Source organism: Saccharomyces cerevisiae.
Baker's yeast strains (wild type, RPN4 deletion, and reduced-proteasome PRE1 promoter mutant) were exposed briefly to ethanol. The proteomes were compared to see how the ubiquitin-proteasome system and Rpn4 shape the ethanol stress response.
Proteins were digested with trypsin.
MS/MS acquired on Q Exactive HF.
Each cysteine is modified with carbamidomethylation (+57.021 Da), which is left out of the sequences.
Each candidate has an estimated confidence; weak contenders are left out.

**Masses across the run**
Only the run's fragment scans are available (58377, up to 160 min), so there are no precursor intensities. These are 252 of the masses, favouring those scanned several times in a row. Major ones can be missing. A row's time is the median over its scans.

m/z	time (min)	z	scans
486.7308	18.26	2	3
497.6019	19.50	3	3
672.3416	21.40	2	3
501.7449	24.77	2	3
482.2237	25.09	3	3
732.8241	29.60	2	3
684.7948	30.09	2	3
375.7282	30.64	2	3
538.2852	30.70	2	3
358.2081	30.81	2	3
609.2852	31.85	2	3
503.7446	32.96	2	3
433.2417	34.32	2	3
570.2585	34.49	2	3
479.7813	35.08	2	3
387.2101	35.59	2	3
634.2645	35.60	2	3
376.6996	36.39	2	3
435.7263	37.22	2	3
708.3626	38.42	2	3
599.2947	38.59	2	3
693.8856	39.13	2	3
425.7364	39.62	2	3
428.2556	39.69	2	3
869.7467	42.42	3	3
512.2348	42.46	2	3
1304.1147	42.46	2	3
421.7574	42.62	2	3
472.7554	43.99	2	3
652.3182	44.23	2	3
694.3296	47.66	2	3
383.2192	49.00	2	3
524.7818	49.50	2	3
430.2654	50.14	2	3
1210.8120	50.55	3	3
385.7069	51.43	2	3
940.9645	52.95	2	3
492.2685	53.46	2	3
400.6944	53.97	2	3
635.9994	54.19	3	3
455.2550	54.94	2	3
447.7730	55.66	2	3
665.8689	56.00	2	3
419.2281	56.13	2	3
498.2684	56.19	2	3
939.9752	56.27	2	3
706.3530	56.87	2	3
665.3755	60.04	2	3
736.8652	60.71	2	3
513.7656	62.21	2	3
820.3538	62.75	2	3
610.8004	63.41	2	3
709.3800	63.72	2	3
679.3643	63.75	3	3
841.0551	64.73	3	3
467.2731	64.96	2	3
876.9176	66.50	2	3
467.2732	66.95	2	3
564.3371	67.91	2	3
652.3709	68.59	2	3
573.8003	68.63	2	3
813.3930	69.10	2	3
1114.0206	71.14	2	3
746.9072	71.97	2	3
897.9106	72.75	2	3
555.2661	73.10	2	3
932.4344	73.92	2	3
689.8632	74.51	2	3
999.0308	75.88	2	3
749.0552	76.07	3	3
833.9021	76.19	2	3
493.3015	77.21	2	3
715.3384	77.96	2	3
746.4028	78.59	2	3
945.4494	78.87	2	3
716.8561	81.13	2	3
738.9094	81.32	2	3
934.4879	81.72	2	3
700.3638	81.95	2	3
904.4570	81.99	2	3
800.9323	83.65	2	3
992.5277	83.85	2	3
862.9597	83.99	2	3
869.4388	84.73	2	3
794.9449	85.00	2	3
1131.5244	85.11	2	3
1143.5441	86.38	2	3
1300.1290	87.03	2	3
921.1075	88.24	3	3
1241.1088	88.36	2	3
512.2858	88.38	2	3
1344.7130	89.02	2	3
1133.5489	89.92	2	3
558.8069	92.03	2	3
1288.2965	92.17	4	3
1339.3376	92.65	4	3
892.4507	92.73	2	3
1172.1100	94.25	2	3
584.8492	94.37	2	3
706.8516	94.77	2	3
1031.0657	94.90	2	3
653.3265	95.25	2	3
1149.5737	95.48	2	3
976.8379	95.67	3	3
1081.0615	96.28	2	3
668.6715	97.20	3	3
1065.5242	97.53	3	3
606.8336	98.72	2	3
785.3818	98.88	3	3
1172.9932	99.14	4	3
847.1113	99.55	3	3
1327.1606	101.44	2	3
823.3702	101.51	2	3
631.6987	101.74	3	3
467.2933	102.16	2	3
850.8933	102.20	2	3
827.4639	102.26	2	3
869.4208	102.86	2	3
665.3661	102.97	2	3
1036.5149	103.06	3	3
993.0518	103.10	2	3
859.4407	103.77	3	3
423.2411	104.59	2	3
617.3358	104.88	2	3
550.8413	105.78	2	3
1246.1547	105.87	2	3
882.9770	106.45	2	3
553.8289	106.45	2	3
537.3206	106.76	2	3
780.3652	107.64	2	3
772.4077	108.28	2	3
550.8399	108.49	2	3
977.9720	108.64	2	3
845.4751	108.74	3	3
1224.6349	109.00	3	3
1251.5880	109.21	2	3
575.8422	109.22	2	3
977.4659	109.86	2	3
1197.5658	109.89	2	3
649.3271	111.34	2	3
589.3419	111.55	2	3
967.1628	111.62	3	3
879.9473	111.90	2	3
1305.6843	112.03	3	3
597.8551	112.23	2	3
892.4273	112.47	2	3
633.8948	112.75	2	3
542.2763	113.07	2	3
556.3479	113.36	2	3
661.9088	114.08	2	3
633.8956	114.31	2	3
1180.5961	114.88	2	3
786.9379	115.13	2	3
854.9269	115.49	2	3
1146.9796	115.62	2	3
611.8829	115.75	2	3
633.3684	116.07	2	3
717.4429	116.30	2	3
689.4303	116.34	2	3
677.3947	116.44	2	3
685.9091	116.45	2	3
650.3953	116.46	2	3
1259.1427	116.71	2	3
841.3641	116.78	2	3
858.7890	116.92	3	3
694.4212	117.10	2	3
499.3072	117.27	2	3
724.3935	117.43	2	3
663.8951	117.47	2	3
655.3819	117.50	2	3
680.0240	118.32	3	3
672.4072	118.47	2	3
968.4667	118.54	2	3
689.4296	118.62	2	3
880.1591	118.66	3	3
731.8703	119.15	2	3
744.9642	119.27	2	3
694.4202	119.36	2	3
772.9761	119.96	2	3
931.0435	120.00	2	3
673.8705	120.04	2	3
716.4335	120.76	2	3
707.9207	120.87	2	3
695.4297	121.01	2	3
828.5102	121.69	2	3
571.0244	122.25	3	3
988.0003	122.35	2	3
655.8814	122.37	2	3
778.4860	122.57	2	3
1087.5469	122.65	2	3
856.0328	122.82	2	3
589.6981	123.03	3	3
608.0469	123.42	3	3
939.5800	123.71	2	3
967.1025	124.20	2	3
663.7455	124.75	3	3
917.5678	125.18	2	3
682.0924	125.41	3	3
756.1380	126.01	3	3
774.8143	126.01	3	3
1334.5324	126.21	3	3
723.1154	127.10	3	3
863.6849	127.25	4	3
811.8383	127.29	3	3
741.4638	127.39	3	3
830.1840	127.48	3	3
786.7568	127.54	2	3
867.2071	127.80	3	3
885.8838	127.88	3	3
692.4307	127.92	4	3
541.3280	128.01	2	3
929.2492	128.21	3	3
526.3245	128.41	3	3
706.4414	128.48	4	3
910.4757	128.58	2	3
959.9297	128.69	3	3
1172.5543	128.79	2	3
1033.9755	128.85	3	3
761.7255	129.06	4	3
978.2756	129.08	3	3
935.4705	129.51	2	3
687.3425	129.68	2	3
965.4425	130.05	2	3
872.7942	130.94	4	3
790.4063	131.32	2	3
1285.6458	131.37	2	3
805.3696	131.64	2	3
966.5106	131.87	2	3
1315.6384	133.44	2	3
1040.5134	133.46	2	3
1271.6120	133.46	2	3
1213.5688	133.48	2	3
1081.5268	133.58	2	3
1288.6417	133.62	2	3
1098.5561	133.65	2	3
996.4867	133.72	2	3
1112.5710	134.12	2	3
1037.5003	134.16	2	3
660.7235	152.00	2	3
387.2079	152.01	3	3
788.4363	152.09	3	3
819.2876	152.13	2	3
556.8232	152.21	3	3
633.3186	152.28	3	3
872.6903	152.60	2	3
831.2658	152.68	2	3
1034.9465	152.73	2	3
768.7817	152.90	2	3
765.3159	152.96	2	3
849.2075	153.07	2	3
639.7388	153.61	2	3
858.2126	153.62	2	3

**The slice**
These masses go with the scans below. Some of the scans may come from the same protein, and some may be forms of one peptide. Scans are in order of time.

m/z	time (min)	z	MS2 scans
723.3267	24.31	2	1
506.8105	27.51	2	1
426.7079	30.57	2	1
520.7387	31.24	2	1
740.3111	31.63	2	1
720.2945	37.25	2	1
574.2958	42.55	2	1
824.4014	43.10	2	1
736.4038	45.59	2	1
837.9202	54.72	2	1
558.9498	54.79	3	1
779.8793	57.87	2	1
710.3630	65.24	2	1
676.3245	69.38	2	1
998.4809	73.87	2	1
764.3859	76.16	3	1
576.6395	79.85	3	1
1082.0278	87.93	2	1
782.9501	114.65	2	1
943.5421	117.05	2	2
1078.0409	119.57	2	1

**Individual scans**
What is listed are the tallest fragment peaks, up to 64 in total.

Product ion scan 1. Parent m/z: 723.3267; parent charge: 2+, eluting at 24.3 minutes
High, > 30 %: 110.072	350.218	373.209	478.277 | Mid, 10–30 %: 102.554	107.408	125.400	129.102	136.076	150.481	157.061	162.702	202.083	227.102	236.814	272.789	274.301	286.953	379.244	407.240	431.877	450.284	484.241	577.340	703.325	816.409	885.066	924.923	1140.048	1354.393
Best candidate: NSGNQELSNEPEK (90%)
Protein: Ribosomal RNA-processing protein 15 (RRP15, Q06511)
Peak labels: 129.102 -> y1-H2O, 202.083 -> b2, 373.209 -> y3, 484.241 -> y4-H2O, 703.325 -> y6, 816.409 -> y7

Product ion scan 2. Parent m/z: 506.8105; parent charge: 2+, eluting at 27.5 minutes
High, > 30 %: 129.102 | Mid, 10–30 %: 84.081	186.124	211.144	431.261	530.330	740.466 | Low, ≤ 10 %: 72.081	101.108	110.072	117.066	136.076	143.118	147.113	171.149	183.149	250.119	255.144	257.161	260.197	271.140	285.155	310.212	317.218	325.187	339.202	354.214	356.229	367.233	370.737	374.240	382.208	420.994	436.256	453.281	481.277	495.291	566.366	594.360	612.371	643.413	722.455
Best candidate: SGKPLVGGGIK (99%)
Protein: Translation machinery-associated protein 7 (TMA7, Q3E764)
Peak labels: 72.081 -> imm V, 84.081 -> imm K-NH3, 101.108 -> imm K, 117.066 -> a2, 129.102 -> y1-H2O, 147.113 -> y1, 255.144 -> b3-H2O, 260.197 -> y2, 271.140 -> int(VGGG), 285.155 -> int(GGGI), 310.212 -> int(PLV), 317.218 -> y3, 356.229 -> y4-H2O, 367.233 -> int(PLVG), 370.737 -> y8²⁺, 374.240 -> y4, 431.261 -> y5, 481.277 -> int(PLVGGG), 530.330 -> y6, 643.413 -> y7, 740.466 -> y8

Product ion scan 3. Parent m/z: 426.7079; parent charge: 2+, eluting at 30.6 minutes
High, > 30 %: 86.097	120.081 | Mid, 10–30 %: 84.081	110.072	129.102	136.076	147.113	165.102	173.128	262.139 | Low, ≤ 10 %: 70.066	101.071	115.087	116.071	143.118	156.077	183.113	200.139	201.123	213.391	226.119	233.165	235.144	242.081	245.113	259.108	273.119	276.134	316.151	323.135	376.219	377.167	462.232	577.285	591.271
Best candidate: FQSLDDK (80%)
Protein: Outer spore wall assembly protein SHE10 (SHE10, P53075), if the peptide is right
Peak labels: 84.081 -> imm K-NH3, 86.097 -> imm L/I, 101.071 -> imm Q, 120.081 -> imm F, 129.102 -> y1-H2O, 147.113 -> y1, 173.128 -> int(SL-CO), 183.113 -> int(SL-H2O), 201.123 -> int(SL), 245.113 -> y2-NH3, 259.108 -> b2-NH3, 262.139 -> y2, 276.134 -> b2, 316.151 -> int(SLD), 377.167 -> y3, 577.285 -> y5, 591.271 -> b5

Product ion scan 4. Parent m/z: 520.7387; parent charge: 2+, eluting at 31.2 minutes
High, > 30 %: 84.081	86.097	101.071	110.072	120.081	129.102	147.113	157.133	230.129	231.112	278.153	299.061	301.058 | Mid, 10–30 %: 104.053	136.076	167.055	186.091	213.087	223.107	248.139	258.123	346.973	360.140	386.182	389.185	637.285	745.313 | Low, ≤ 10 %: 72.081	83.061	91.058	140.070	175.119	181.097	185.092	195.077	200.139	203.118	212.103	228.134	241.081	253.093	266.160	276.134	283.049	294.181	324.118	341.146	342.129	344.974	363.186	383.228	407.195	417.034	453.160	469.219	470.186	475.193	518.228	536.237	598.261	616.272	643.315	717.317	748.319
Best candidate: QFQTEEMK (99%)
Protein: Importin subunit beta-4 (KAP123, P40069)
Peak labels: 84.081 -> imm K-NH3, 101.071 -> a1, 104.053 -> imm M, 120.081 -> imm F, 129.102 -> y1-H2O, 147.113 -> y1, 248.139 -> a2, 258.123 -> b2-H2O, 276.134 -> b2, 278.153 -> y2, 342.129 -> int(TEE-H2O), 360.140 -> int(TEE), 386.182 -> b3-H2O, 389.185 -> y3-H2O, 407.195 -> y3, 518.228 -> y4-H2O, 536.237 -> y4, 616.272 -> b5-H2O, 637.285 -> y5, 745.313 -> b6-H2O, 748.319 -> y6-NH3

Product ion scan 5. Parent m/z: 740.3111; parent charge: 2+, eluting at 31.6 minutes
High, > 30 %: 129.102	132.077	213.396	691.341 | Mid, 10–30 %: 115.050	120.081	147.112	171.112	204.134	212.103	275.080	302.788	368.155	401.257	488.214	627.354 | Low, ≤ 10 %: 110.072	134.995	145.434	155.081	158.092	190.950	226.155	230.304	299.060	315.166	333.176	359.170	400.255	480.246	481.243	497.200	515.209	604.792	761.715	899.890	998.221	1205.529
Best candidate: NCPTNSDPNFEGK (99%)
Protein: Protein MPE1 (MPE1, P35728)
Peak labels: 120.081 -> imm F, 129.102 -> y1-H2O, 147.112 -> y1, 204.134 -> y2, 275.080 -> b2, 315.166 -> y3-H2O, 333.176 -> y3, 359.170 -> int(PNF), 480.246 -> y4, 488.214 -> int(PNFE), 515.209 -> int(PTNSD), 691.341 -> y6

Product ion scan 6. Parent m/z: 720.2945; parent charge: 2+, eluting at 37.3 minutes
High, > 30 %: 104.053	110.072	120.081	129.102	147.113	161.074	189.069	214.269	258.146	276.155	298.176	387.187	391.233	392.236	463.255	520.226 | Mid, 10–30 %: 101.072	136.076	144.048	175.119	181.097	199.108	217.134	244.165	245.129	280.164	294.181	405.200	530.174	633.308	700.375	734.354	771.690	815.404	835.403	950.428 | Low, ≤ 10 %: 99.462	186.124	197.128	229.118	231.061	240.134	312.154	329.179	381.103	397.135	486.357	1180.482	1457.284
Best candidate: MGADDDTTLDEEK (99%)
Protein: Outer spore wall assembly protein SHE10 (SHE10, P53075)
Peak labels: 104.053 -> imm M, 129.102 -> y1-H2O, 147.113 -> y1, 161.074 -> a2, 189.069 -> b2, 229.118 -> int(LD), 231.061 -> int(DD), 258.146 -> y2-H2O, 276.155 -> y2, 387.187 -> y3-H2O, 405.200 -> y3, 520.226 -> y4, 633.308 -> y5, 734.354 -> y6, 835.403 -> y7, 950.428 -> y8, 1180.482 -> y10

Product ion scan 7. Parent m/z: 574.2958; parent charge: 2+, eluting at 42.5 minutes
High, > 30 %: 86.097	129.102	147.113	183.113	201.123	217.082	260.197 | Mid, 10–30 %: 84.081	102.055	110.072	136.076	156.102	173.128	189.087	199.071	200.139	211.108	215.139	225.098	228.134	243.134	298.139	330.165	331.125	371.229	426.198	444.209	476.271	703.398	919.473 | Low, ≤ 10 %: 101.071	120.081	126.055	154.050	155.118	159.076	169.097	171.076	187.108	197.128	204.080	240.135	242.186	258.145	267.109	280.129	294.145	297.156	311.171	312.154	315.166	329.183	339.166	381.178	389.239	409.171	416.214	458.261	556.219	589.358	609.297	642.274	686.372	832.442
Best candidate: EVSENLSEIK (99%)
Protein: Ribosomal RNA-processing protein 15 (RRP15, Q06511)
Peak labels: 84.081 -> imm K-NH3, 86.097 -> imm L/I, 102.055 -> a1, 129.102 -> y1-H2O, 147.113 -> y1, 169.097 -> int(VS-H2O), 187.108 -> int(VS), 189.087 -> int(SE-CO), 199.071 -> int(SE-H2O), 200.139 -> int(NL-CO), 201.123 -> a2, 211.108 -> b2-H2O, 215.139 -> int(EI-CO), 217.082 -> int(SE), 228.134 -> int(NL), 242.186 -> y2-H2O, 243.134 -> int(EI), 260.197 -> y2, 297.156 -> int(NLS-H2O), 298.139 -> b3-H2O, 312.154 -> int(LSE-H2O), 315.166 -> int(NLS), 330.165 -> int(LSE), 331.125 -> int(SEN), 371.229 -> y3-H2O, 389.239 -> y3, 444.209 -> int(SENL), 458.261 -> y4-H2O, 476.271 -> y4, 589.358 -> y5, 686.372 -> y6-NH3, 703.398 -> y6, 832.442 -> y7, 919.473 -> y8

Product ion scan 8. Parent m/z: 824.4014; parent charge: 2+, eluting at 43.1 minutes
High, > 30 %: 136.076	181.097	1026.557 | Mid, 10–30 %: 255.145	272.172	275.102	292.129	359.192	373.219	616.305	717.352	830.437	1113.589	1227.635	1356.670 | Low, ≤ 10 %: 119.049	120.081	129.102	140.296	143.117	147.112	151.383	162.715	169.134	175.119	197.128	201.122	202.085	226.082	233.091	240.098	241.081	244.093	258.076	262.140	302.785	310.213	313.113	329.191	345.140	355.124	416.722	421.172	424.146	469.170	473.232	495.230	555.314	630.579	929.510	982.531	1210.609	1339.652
Best candidate: YQENSPVITNETPR (99%)
Protein: Importin subunit beta-4 (KAP123, P40069)
Peak labels: 136.076 -> imm Y, 169.134 -> int(PV-CO), 175.119 -> y1, 197.128 -> int(PV), 226.082 -> int(EN-H2O), 244.093 -> int(EN), 255.145 -> y2-NH3, 272.172 -> y2, 275.102 -> b2-NH3, 292.129 -> b2, 310.213 -> int(PVI), 345.140 -> int(TNE), 373.219 -> y3, 421.172 -> b3, 616.305 -> y5, 717.352 -> y6, 830.437 -> y7, 929.510 -> y8, 1026.557 -> y9, 1113.589 -> y10, 1210.609 -> y11-NH3, 1227.635 -> y11, 1339.652 -> y12-NH3, 1356.670 -> y12

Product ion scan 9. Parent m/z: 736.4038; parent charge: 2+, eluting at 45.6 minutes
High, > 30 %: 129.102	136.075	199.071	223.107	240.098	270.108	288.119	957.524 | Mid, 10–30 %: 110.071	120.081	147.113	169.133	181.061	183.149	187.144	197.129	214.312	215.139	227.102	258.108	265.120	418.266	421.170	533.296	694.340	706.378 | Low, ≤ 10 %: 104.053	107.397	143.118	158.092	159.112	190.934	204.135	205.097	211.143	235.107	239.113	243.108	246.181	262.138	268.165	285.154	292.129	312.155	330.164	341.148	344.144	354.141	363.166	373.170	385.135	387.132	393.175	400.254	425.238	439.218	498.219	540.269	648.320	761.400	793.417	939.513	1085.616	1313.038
Best candidate: DTAVKPVIDDATVK (99%)
Protein: Outer spore wall assembly protein SHE10 (SHE10, P53075)
Peak labels: 129.102 -> y1-H2O, 147.113 -> y1, 199.071 -> b2-H2O, 246.181 -> y2, 270.108 -> b3-H2O, 288.119 -> b3, 344.144 -> int(IDD), 400.254 -> y4-H2O, 418.266 -> y4, 425.238 -> int(PVID), 533.296 -> y5, 540.269 -> int(PVIDD), 648.320 -> y6, 761.400 -> y7, 939.513 -> b9, 957.524 -> y9, 1085.616 -> y10

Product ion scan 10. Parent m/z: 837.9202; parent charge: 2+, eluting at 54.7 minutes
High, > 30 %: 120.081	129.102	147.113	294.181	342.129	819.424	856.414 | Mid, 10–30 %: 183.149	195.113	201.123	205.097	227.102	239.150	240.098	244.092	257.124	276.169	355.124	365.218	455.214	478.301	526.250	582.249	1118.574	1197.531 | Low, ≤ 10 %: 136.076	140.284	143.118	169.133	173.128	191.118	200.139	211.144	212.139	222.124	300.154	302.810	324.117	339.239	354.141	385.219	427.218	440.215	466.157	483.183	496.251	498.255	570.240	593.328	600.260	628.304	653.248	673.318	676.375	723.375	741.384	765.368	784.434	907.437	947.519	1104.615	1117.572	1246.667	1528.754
Best candidate: KQQQDLDPEDIAFK (99%)
Protein: Translation machinery-associated protein 7 (TMA7, Q3E764)
Peak labels: 120.081 -> imm F, 129.102 -> y1-H2O, 147.113 -> y1, 239.150 -> b2-H2O, 276.169 -> y2-H2O, 294.181 -> y2, 300.154 -> int(DIA), 324.117 -> int(DPE-H2O), 342.129 -> int(DPE), 365.218 -> y3, 385.219 -> b3, 455.214 -> int(LDPE), 478.301 -> y4, 496.251 -> b4-NH3, 526.250 -> int(PEDIA), 593.328 -> y5, 628.304 -> b5, 673.318 -> int(PEDIAF), 723.375 -> b6-H2O, 741.384 -> b6, 819.424 -> y7, 856.414 -> b7, 1197.531 -> b10

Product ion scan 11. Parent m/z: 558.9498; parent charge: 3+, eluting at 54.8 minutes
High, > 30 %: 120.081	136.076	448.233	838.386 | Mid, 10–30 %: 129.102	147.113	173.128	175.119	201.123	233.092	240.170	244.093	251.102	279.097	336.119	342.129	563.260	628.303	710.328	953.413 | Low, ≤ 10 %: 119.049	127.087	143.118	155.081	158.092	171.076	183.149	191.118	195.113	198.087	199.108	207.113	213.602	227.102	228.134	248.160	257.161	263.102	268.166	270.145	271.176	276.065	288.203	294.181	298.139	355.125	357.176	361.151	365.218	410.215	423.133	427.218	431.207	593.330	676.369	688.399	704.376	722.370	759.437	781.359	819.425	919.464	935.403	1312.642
Same neutral mass as scan 10, in a different charge state and at about the same time. The peaks in common include that scan's b5, y1, y2, y3, y5 and y7.
Best candidate: KQQQDLDPEDIAFK (90%)
Protein: Translation machinery-associated protein 7 (TMA7, Q3E764)
Peak labels: 120.081 -> b2-H2O²⁺, 129.102 -> y1-H2O, 147.113 -> y1, 257.161 -> b2, 294.181 -> y2, 365.218 -> y3, 410.215 -> y7²⁺, 593.330 -> y5, 628.303 -> b5, 722.370 -> y6, 819.425 -> y7

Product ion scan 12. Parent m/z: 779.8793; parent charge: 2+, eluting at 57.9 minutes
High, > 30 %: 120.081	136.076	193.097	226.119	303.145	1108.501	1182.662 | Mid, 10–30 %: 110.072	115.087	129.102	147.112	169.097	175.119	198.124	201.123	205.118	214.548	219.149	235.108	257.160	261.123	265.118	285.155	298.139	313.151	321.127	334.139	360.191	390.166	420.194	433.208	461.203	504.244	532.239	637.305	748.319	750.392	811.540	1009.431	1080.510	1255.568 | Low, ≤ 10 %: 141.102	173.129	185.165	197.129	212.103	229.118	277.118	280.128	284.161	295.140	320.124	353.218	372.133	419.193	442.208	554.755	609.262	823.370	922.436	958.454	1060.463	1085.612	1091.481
Best candidate: VGNTQHLGDGEFVVS (70%)
Protein: Broad-specificity phosphatase YOR283W (YOR283W, Q12040), if the peptide is right
Peak labels: 110.072 -> imm H, 120.081 -> imm F, 129.102 -> a2, 205.118 -> y2, 334.139 -> int(GEF), 433.208 -> int(GEFV), 554.755 -> b11²⁺, 637.305 -> b6, 750.392 -> b7, 922.436 -> b9, 1080.510 -> a11, 1091.481 -> b11-NH3, 1108.501 -> b11, 1255.568 -> b12

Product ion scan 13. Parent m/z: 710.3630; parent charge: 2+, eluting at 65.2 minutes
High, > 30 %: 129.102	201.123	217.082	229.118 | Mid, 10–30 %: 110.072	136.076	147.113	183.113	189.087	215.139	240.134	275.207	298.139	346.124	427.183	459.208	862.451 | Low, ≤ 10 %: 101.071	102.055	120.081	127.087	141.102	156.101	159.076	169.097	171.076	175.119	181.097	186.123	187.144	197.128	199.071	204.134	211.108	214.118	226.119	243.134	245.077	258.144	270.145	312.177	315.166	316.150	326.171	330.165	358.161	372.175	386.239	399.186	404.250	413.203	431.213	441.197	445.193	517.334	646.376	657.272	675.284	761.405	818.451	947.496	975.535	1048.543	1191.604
Best candidate: DLSEITDEIEKK (99%)
Protein: Outer spore wall assembly protein SHE10 (SHE10, P53075)
Peak labels: 102.055 -> imm E, 129.102 -> y1-H2O, 147.113 -> y1, 187.144 -> int(IT-CO), 189.087 -> int(SE-CO), 197.128 -> int(IT-H2O), 199.071 -> int(SE-H2O), 201.123 -> a2, 211.108 -> b2-H2O, 215.139 -> int(IT), 217.082 -> int(SE), 229.118 -> b2, 240.134 -> int(EK-H2O), 243.134 -> int(EI), 245.077 -> int(DE), 258.144 -> int(EK), 275.207 -> y2, 298.139 -> b3-H2O, 316.150 -> b3, 330.165 -> int(LSE), 346.124 -> int(TDE), 358.161 -> int(DEI), 372.175 -> int(EIE), 386.239 -> y3-H2O, 404.250 -> y3, 427.183 -> b4-H2O, 431.213 -> int(SEIT), 445.193 -> b4, 459.208 -> int(EITD), 517.334 -> y4, 646.376 -> y5, 761.405 -> y6, 862.451 -> y7, 975.535 -> y8, 1191.604 -> y10

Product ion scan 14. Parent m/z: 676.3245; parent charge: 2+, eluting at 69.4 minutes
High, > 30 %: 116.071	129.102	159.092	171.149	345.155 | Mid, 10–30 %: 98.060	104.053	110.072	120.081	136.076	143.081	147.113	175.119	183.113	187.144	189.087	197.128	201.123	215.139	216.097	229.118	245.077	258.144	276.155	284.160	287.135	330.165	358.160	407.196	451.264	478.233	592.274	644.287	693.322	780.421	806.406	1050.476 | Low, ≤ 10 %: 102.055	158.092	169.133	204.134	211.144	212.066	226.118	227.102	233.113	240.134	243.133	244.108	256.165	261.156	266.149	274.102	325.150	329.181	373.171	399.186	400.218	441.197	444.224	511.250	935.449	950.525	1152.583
Best candidate: STLDELTNAMEK (99%)
Protein: Outer spore wall assembly protein SHE10 (SHE10, P53075)
Peak labels: 102.055 -> imm E, 104.053 -> imm M, 129.102 -> y1-H2O, 147.113 -> y1, 189.087 -> b2, 258.144 -> y2-H2O, 276.155 -> y2, 284.160 -> b3-H2O, 287.135 -> int(TNA), 329.181 -> int(LTN), 330.165 -> int(TLD), 358.160 -> int(LDE), 399.186 -> b4-H2O, 400.218 -> int(LTNA), 407.196 -> y3, 478.233 -> y4, 592.274 -> y5, 693.322 -> y6, 806.406 -> y7, 935.449 -> y8, 1050.476 -> y9

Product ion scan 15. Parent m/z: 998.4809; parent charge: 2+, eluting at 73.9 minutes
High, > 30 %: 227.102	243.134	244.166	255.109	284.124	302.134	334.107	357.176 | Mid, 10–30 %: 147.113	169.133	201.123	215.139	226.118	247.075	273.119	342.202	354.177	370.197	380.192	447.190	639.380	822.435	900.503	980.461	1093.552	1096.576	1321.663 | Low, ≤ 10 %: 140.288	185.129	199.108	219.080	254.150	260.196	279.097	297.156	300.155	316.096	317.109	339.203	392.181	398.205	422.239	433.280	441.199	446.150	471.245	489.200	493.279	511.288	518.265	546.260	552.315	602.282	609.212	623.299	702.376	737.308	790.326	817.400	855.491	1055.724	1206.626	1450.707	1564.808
Best candidate: VSDMLEDIIYDENSKPK (99%)
Protein: ATP-dependent helicase FUN30 (FUN30, P31380)
Peak labels: 147.113 -> y1, 244.166 -> y2, 284.124 -> b3-H2O, 302.134 -> b3, 316.096 -> int(SDM-H2O), 334.107 -> int(SDM), 342.202 -> int(DII), 392.181 -> int(IYD), 446.150 -> int(DENS), 447.190 -> int(SDML), 471.245 -> int(LEDI), 489.200 -> int(DMLE), 518.265 -> a5, 546.260 -> b5, 702.376 -> y6, 790.326 -> b7, 817.400 -> y7, 980.461 -> y8, 1093.552 -> y9, 1206.626 -> y10, 1321.663 -> y11, 1450.707 -> y12

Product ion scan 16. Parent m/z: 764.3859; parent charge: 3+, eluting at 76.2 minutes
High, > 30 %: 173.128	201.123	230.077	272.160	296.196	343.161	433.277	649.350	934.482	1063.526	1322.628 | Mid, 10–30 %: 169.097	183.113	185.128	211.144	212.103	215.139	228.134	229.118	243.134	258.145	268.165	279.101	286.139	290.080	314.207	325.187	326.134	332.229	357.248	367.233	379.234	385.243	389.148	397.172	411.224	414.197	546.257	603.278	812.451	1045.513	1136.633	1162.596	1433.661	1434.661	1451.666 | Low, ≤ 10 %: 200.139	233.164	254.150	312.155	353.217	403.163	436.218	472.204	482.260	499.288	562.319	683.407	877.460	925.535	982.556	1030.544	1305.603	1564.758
Best candidate: ISLAINDIECVEGIDSETGKK (98%)
Protein: Outer spore wall assembly protein SHE10 (SHE10, P53075)
Peak labels: 173.128 -> a2, 183.113 -> b2-H2O, 185.128 -> int(LA), 200.139 -> int(IN-CO), 201.123 -> b2, 215.139 -> int(IE-CO), 228.134 -> int(IN), 229.118 -> int(DI), 230.077 -> int(ND), 243.134 -> int(IE), 254.150 -> int(SLA-H2O), 272.160 -> int(SLA), 286.139 -> int(VEG), 290.080 -> int(EC), 296.196 -> b3-H2O, 314.207 -> b3, 332.229 -> y3, 343.161 -> int(IND), 357.248 -> a4, 367.233 -> b4-H2O, 385.243 -> b4, 389.148 -> int(ECV), 403.163 -> int(IEC), 414.197 -> int(AIND), 433.277 -> y4, 472.204 -> int(NDIE), 562.319 -> y5, 649.350 -> y6, 877.460 -> y8, 934.482 -> y9, 1045.513 -> y10-H2O, 1063.526 -> y10, 1162.596 -> y11, 1305.603 -> y12-NH3, 1322.628 -> y12, 1433.661 -> y13-H2O, 1434.661 -> y13-H2O 13C, 1451.666 -> y13, 1564.758 -> y14

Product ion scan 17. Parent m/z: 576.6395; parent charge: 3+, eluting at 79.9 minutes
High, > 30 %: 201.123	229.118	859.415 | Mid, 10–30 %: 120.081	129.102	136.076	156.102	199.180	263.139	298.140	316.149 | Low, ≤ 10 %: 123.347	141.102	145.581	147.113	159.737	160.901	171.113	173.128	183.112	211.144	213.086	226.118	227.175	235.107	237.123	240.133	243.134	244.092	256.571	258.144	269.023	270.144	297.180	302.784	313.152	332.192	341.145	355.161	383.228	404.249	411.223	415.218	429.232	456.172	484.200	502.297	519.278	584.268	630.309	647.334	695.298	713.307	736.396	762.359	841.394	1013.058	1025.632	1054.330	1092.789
Best candidate: DILLDSLVPDQDKEK (99%)
Protein: Protein MPE1 (MPE1, P35728)
Peak labels: 129.102 -> y1-H2O, 147.113 -> y1, 201.123 -> a2, 229.118 -> b2, 258.144 -> y2-H2O, 298.140 -> int(LDS-H2O), 316.149 -> int(LDS), 341.145 -> int(PDQ), 404.249 -> y3, 415.218 -> int(DSLV), 429.232 -> int(LLDS), 456.172 -> int(PDQD), 519.278 -> y4, 584.268 -> int(PDQDK), 630.309 -> y5-NH3, 647.334 -> y5, 713.307 -> int(PDQDKE), 762.359 -> y6, 859.415 -> y7

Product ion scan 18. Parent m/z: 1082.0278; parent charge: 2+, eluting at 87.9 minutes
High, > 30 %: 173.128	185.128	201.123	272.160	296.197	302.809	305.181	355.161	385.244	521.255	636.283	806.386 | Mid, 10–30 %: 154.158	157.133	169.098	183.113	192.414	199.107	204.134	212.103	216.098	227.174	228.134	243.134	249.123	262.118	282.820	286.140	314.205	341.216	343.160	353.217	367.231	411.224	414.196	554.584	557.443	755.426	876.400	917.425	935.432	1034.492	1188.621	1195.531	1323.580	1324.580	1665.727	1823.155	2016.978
Against scan 16, this peptide measures about 128.09 Da lighter. Recurring here: that scan's b2, b3 and b4. Moved by the same mass: that scan's y3 to 204.134 (y2 here), y4 to 305.181 (y3 here), y6 to 521.255 (y5 here), y9 to 806.386 (y8 here), y10 to 935.432 (y9 here).
Best candidate: ISLAINDIECVEGIDSETGK (99%)
Protein: Outer spore wall assembly protein SHE10 (SHE10, P53075)
Peak labels: 157.133 -> int(LA-CO), 173.128 -> a2, 183.113 -> b2-H2O, 185.128 -> int(LA), 201.123 -> b2, 204.134 -> y2, 228.134 -> int(IN), 243.134 -> int(IE), 272.160 -> int(SLA), 286.140 -> int(VEG), 296.197 -> b3-H2O, 305.181 -> y3, 314.205 -> b3, 343.160 -> int(IND), 367.231 -> b4-H2O, 385.244 -> b4, 414.196 -> int(AIND), 521.255 -> y5, 636.283 -> y6, 806.386 -> y8, 917.425 -> y9-H2O, 935.432 -> y9, 1034.492 -> y10, 1323.580 -> y12, 1324.580 -> y12 13C, 1665.727 -> y15

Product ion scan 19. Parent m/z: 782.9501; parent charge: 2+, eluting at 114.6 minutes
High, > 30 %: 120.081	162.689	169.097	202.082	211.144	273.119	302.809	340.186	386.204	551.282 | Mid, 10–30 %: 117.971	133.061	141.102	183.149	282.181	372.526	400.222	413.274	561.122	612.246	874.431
Best candidate: NSALVPLEQTVPALL (80%)
Protein: Importin subunit beta-4 (KAP123, P40069), if the peptide is right
Peak labels: 202.082 -> b2, 273.119 -> b3, 282.181 -> int(PAL), 340.186 -> int(PLE), 386.204 -> b4, 413.274 -> y4

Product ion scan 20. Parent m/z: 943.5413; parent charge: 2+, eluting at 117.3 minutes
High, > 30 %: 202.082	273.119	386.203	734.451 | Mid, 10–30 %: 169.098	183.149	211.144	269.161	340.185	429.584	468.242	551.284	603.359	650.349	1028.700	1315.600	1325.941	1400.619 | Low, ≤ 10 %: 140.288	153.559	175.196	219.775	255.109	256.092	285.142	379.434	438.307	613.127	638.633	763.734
Best candidate: NSALVPLEQTVPALLAHL (90%)
Protein: Importin subunit beta-4 (KAP123, P40069)
Peak labels: 169.098 -> int(PA), 183.149 -> int(PL-CO), 202.082 -> b2, 211.144 -> int(PL), 255.109 -> b3-H2O, 256.092 -> b3-NH3, 269.161 -> y2, 273.119 -> b3, 340.185 -> int(PLE), 386.203 -> b4, 468.242 -> b5-NH3, 603.359 -> int(PALLAH), 734.451 -> y7

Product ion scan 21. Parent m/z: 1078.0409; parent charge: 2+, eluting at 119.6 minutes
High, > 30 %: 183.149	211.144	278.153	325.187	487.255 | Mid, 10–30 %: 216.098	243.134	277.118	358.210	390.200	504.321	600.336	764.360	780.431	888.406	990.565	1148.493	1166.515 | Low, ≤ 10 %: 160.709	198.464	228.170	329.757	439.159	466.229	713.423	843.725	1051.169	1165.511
Best candidate: PLNTGFEEYNPIFELIMK (90%)
Protein: Importin subunit beta-4 (KAP123, P40069)
Peak labels: 183.149 -> a2, 211.144 -> b2, 216.098 -> int(NT), 243.134 -> int(EL), 277.118 -> int(FE), 278.153 -> y2, 325.187 -> b3, 358.210 -> int(PIF), 390.200 -> int(IFE), 466.229 -> b5-NH3, 487.255 -> int(PIFE), 504.321 -> y4, 600.336 -> int(PIFEL), 713.423 -> int(PIFELI), 780.431 -> y6, 888.406 -> b8, 990.565 -> y8, 1148.493 -> b10-NH3, 1165.511 -> b10, 1166.515 -> b10 13C

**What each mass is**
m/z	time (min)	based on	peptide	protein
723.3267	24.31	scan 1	NSGNQELSNEPEK	RRP15
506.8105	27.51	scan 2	SGKPLVGGGIK	TMA7
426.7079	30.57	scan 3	FQSLDDK (uncertain)	SHE10, if the peptide is right
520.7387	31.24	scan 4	QFQTEEMK	KAP123
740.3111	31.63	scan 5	NCPTNSDPNFEGK	MPE1
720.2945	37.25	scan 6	MGADDDTTLDEEK	SHE10
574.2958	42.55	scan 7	EVSENLSEIK	RRP15
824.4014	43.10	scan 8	YQENSPVITNETPR	KAP123
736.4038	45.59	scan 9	DTAVKPVIDDATVK	SHE10
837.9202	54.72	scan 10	KQQQDLDPEDIAFK	TMA7
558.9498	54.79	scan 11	KQQQDLDPEDIAFK	TMA7
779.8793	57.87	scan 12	VGNTQHLGDGEFVVS (uncertain)	YOR283W, if the peptide is right
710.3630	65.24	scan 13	DLSEITDEIEKK	SHE10
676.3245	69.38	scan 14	STLDELTNAMEK	SHE10
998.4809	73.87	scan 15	VSDMLEDIIYDENSKPK	FUN30
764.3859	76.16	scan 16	ISLAINDIECVEGIDSETGKK	SHE10
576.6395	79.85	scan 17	DILLDSLVPDQDKEK	MPE1
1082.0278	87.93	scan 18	ISLAINDIECVEGIDSETGK	SHE10
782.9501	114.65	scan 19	NSALVPLEQTVPALL (uncertain)	KAP123, if the peptide is right
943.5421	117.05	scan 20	NSALVPLEQTVPALLAHL	KAP123
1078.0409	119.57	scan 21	PLNTGFEEYNPIFELIMK	KAP123

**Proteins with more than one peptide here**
- Scans 1 and 7: 2 peptides of Ribosomal RNA-processing protein 15 (RRP15, Q06511). These scans cover residues 27-39 and 211-220 of its 250 residues.
- Scans 2, 10 and 11: 2 peptides of Translation machinery-associated protein 7 (TMA7, Q3E764). These scans cover residues 17-30 and 49-59 of its 64 residues.
- Scans 4, 8, 20 and 21: 4 peptides of Importin subunit beta-4 (KAP123, P40069). These scans cover residues 992-1027, 1029-1042 and 1077-1084 of its 1113 residues. Scan 19 may belong here too.
- Scans 5 and 17: 2 peptides of Protein MPE1 (MPE1, P35728). These scans cover residues 194-206 and 334-348 of its 441 residues.
- Scans 6, 9, 13, 14, 16 and 18: 6 peptides of Outer spore wall assembly protein SHE10 (SHE10, P53075). These scans cover residues 73-86, 334-354, 383-406 and 443-455 of its 577 residues. Scan 3 may belong here too.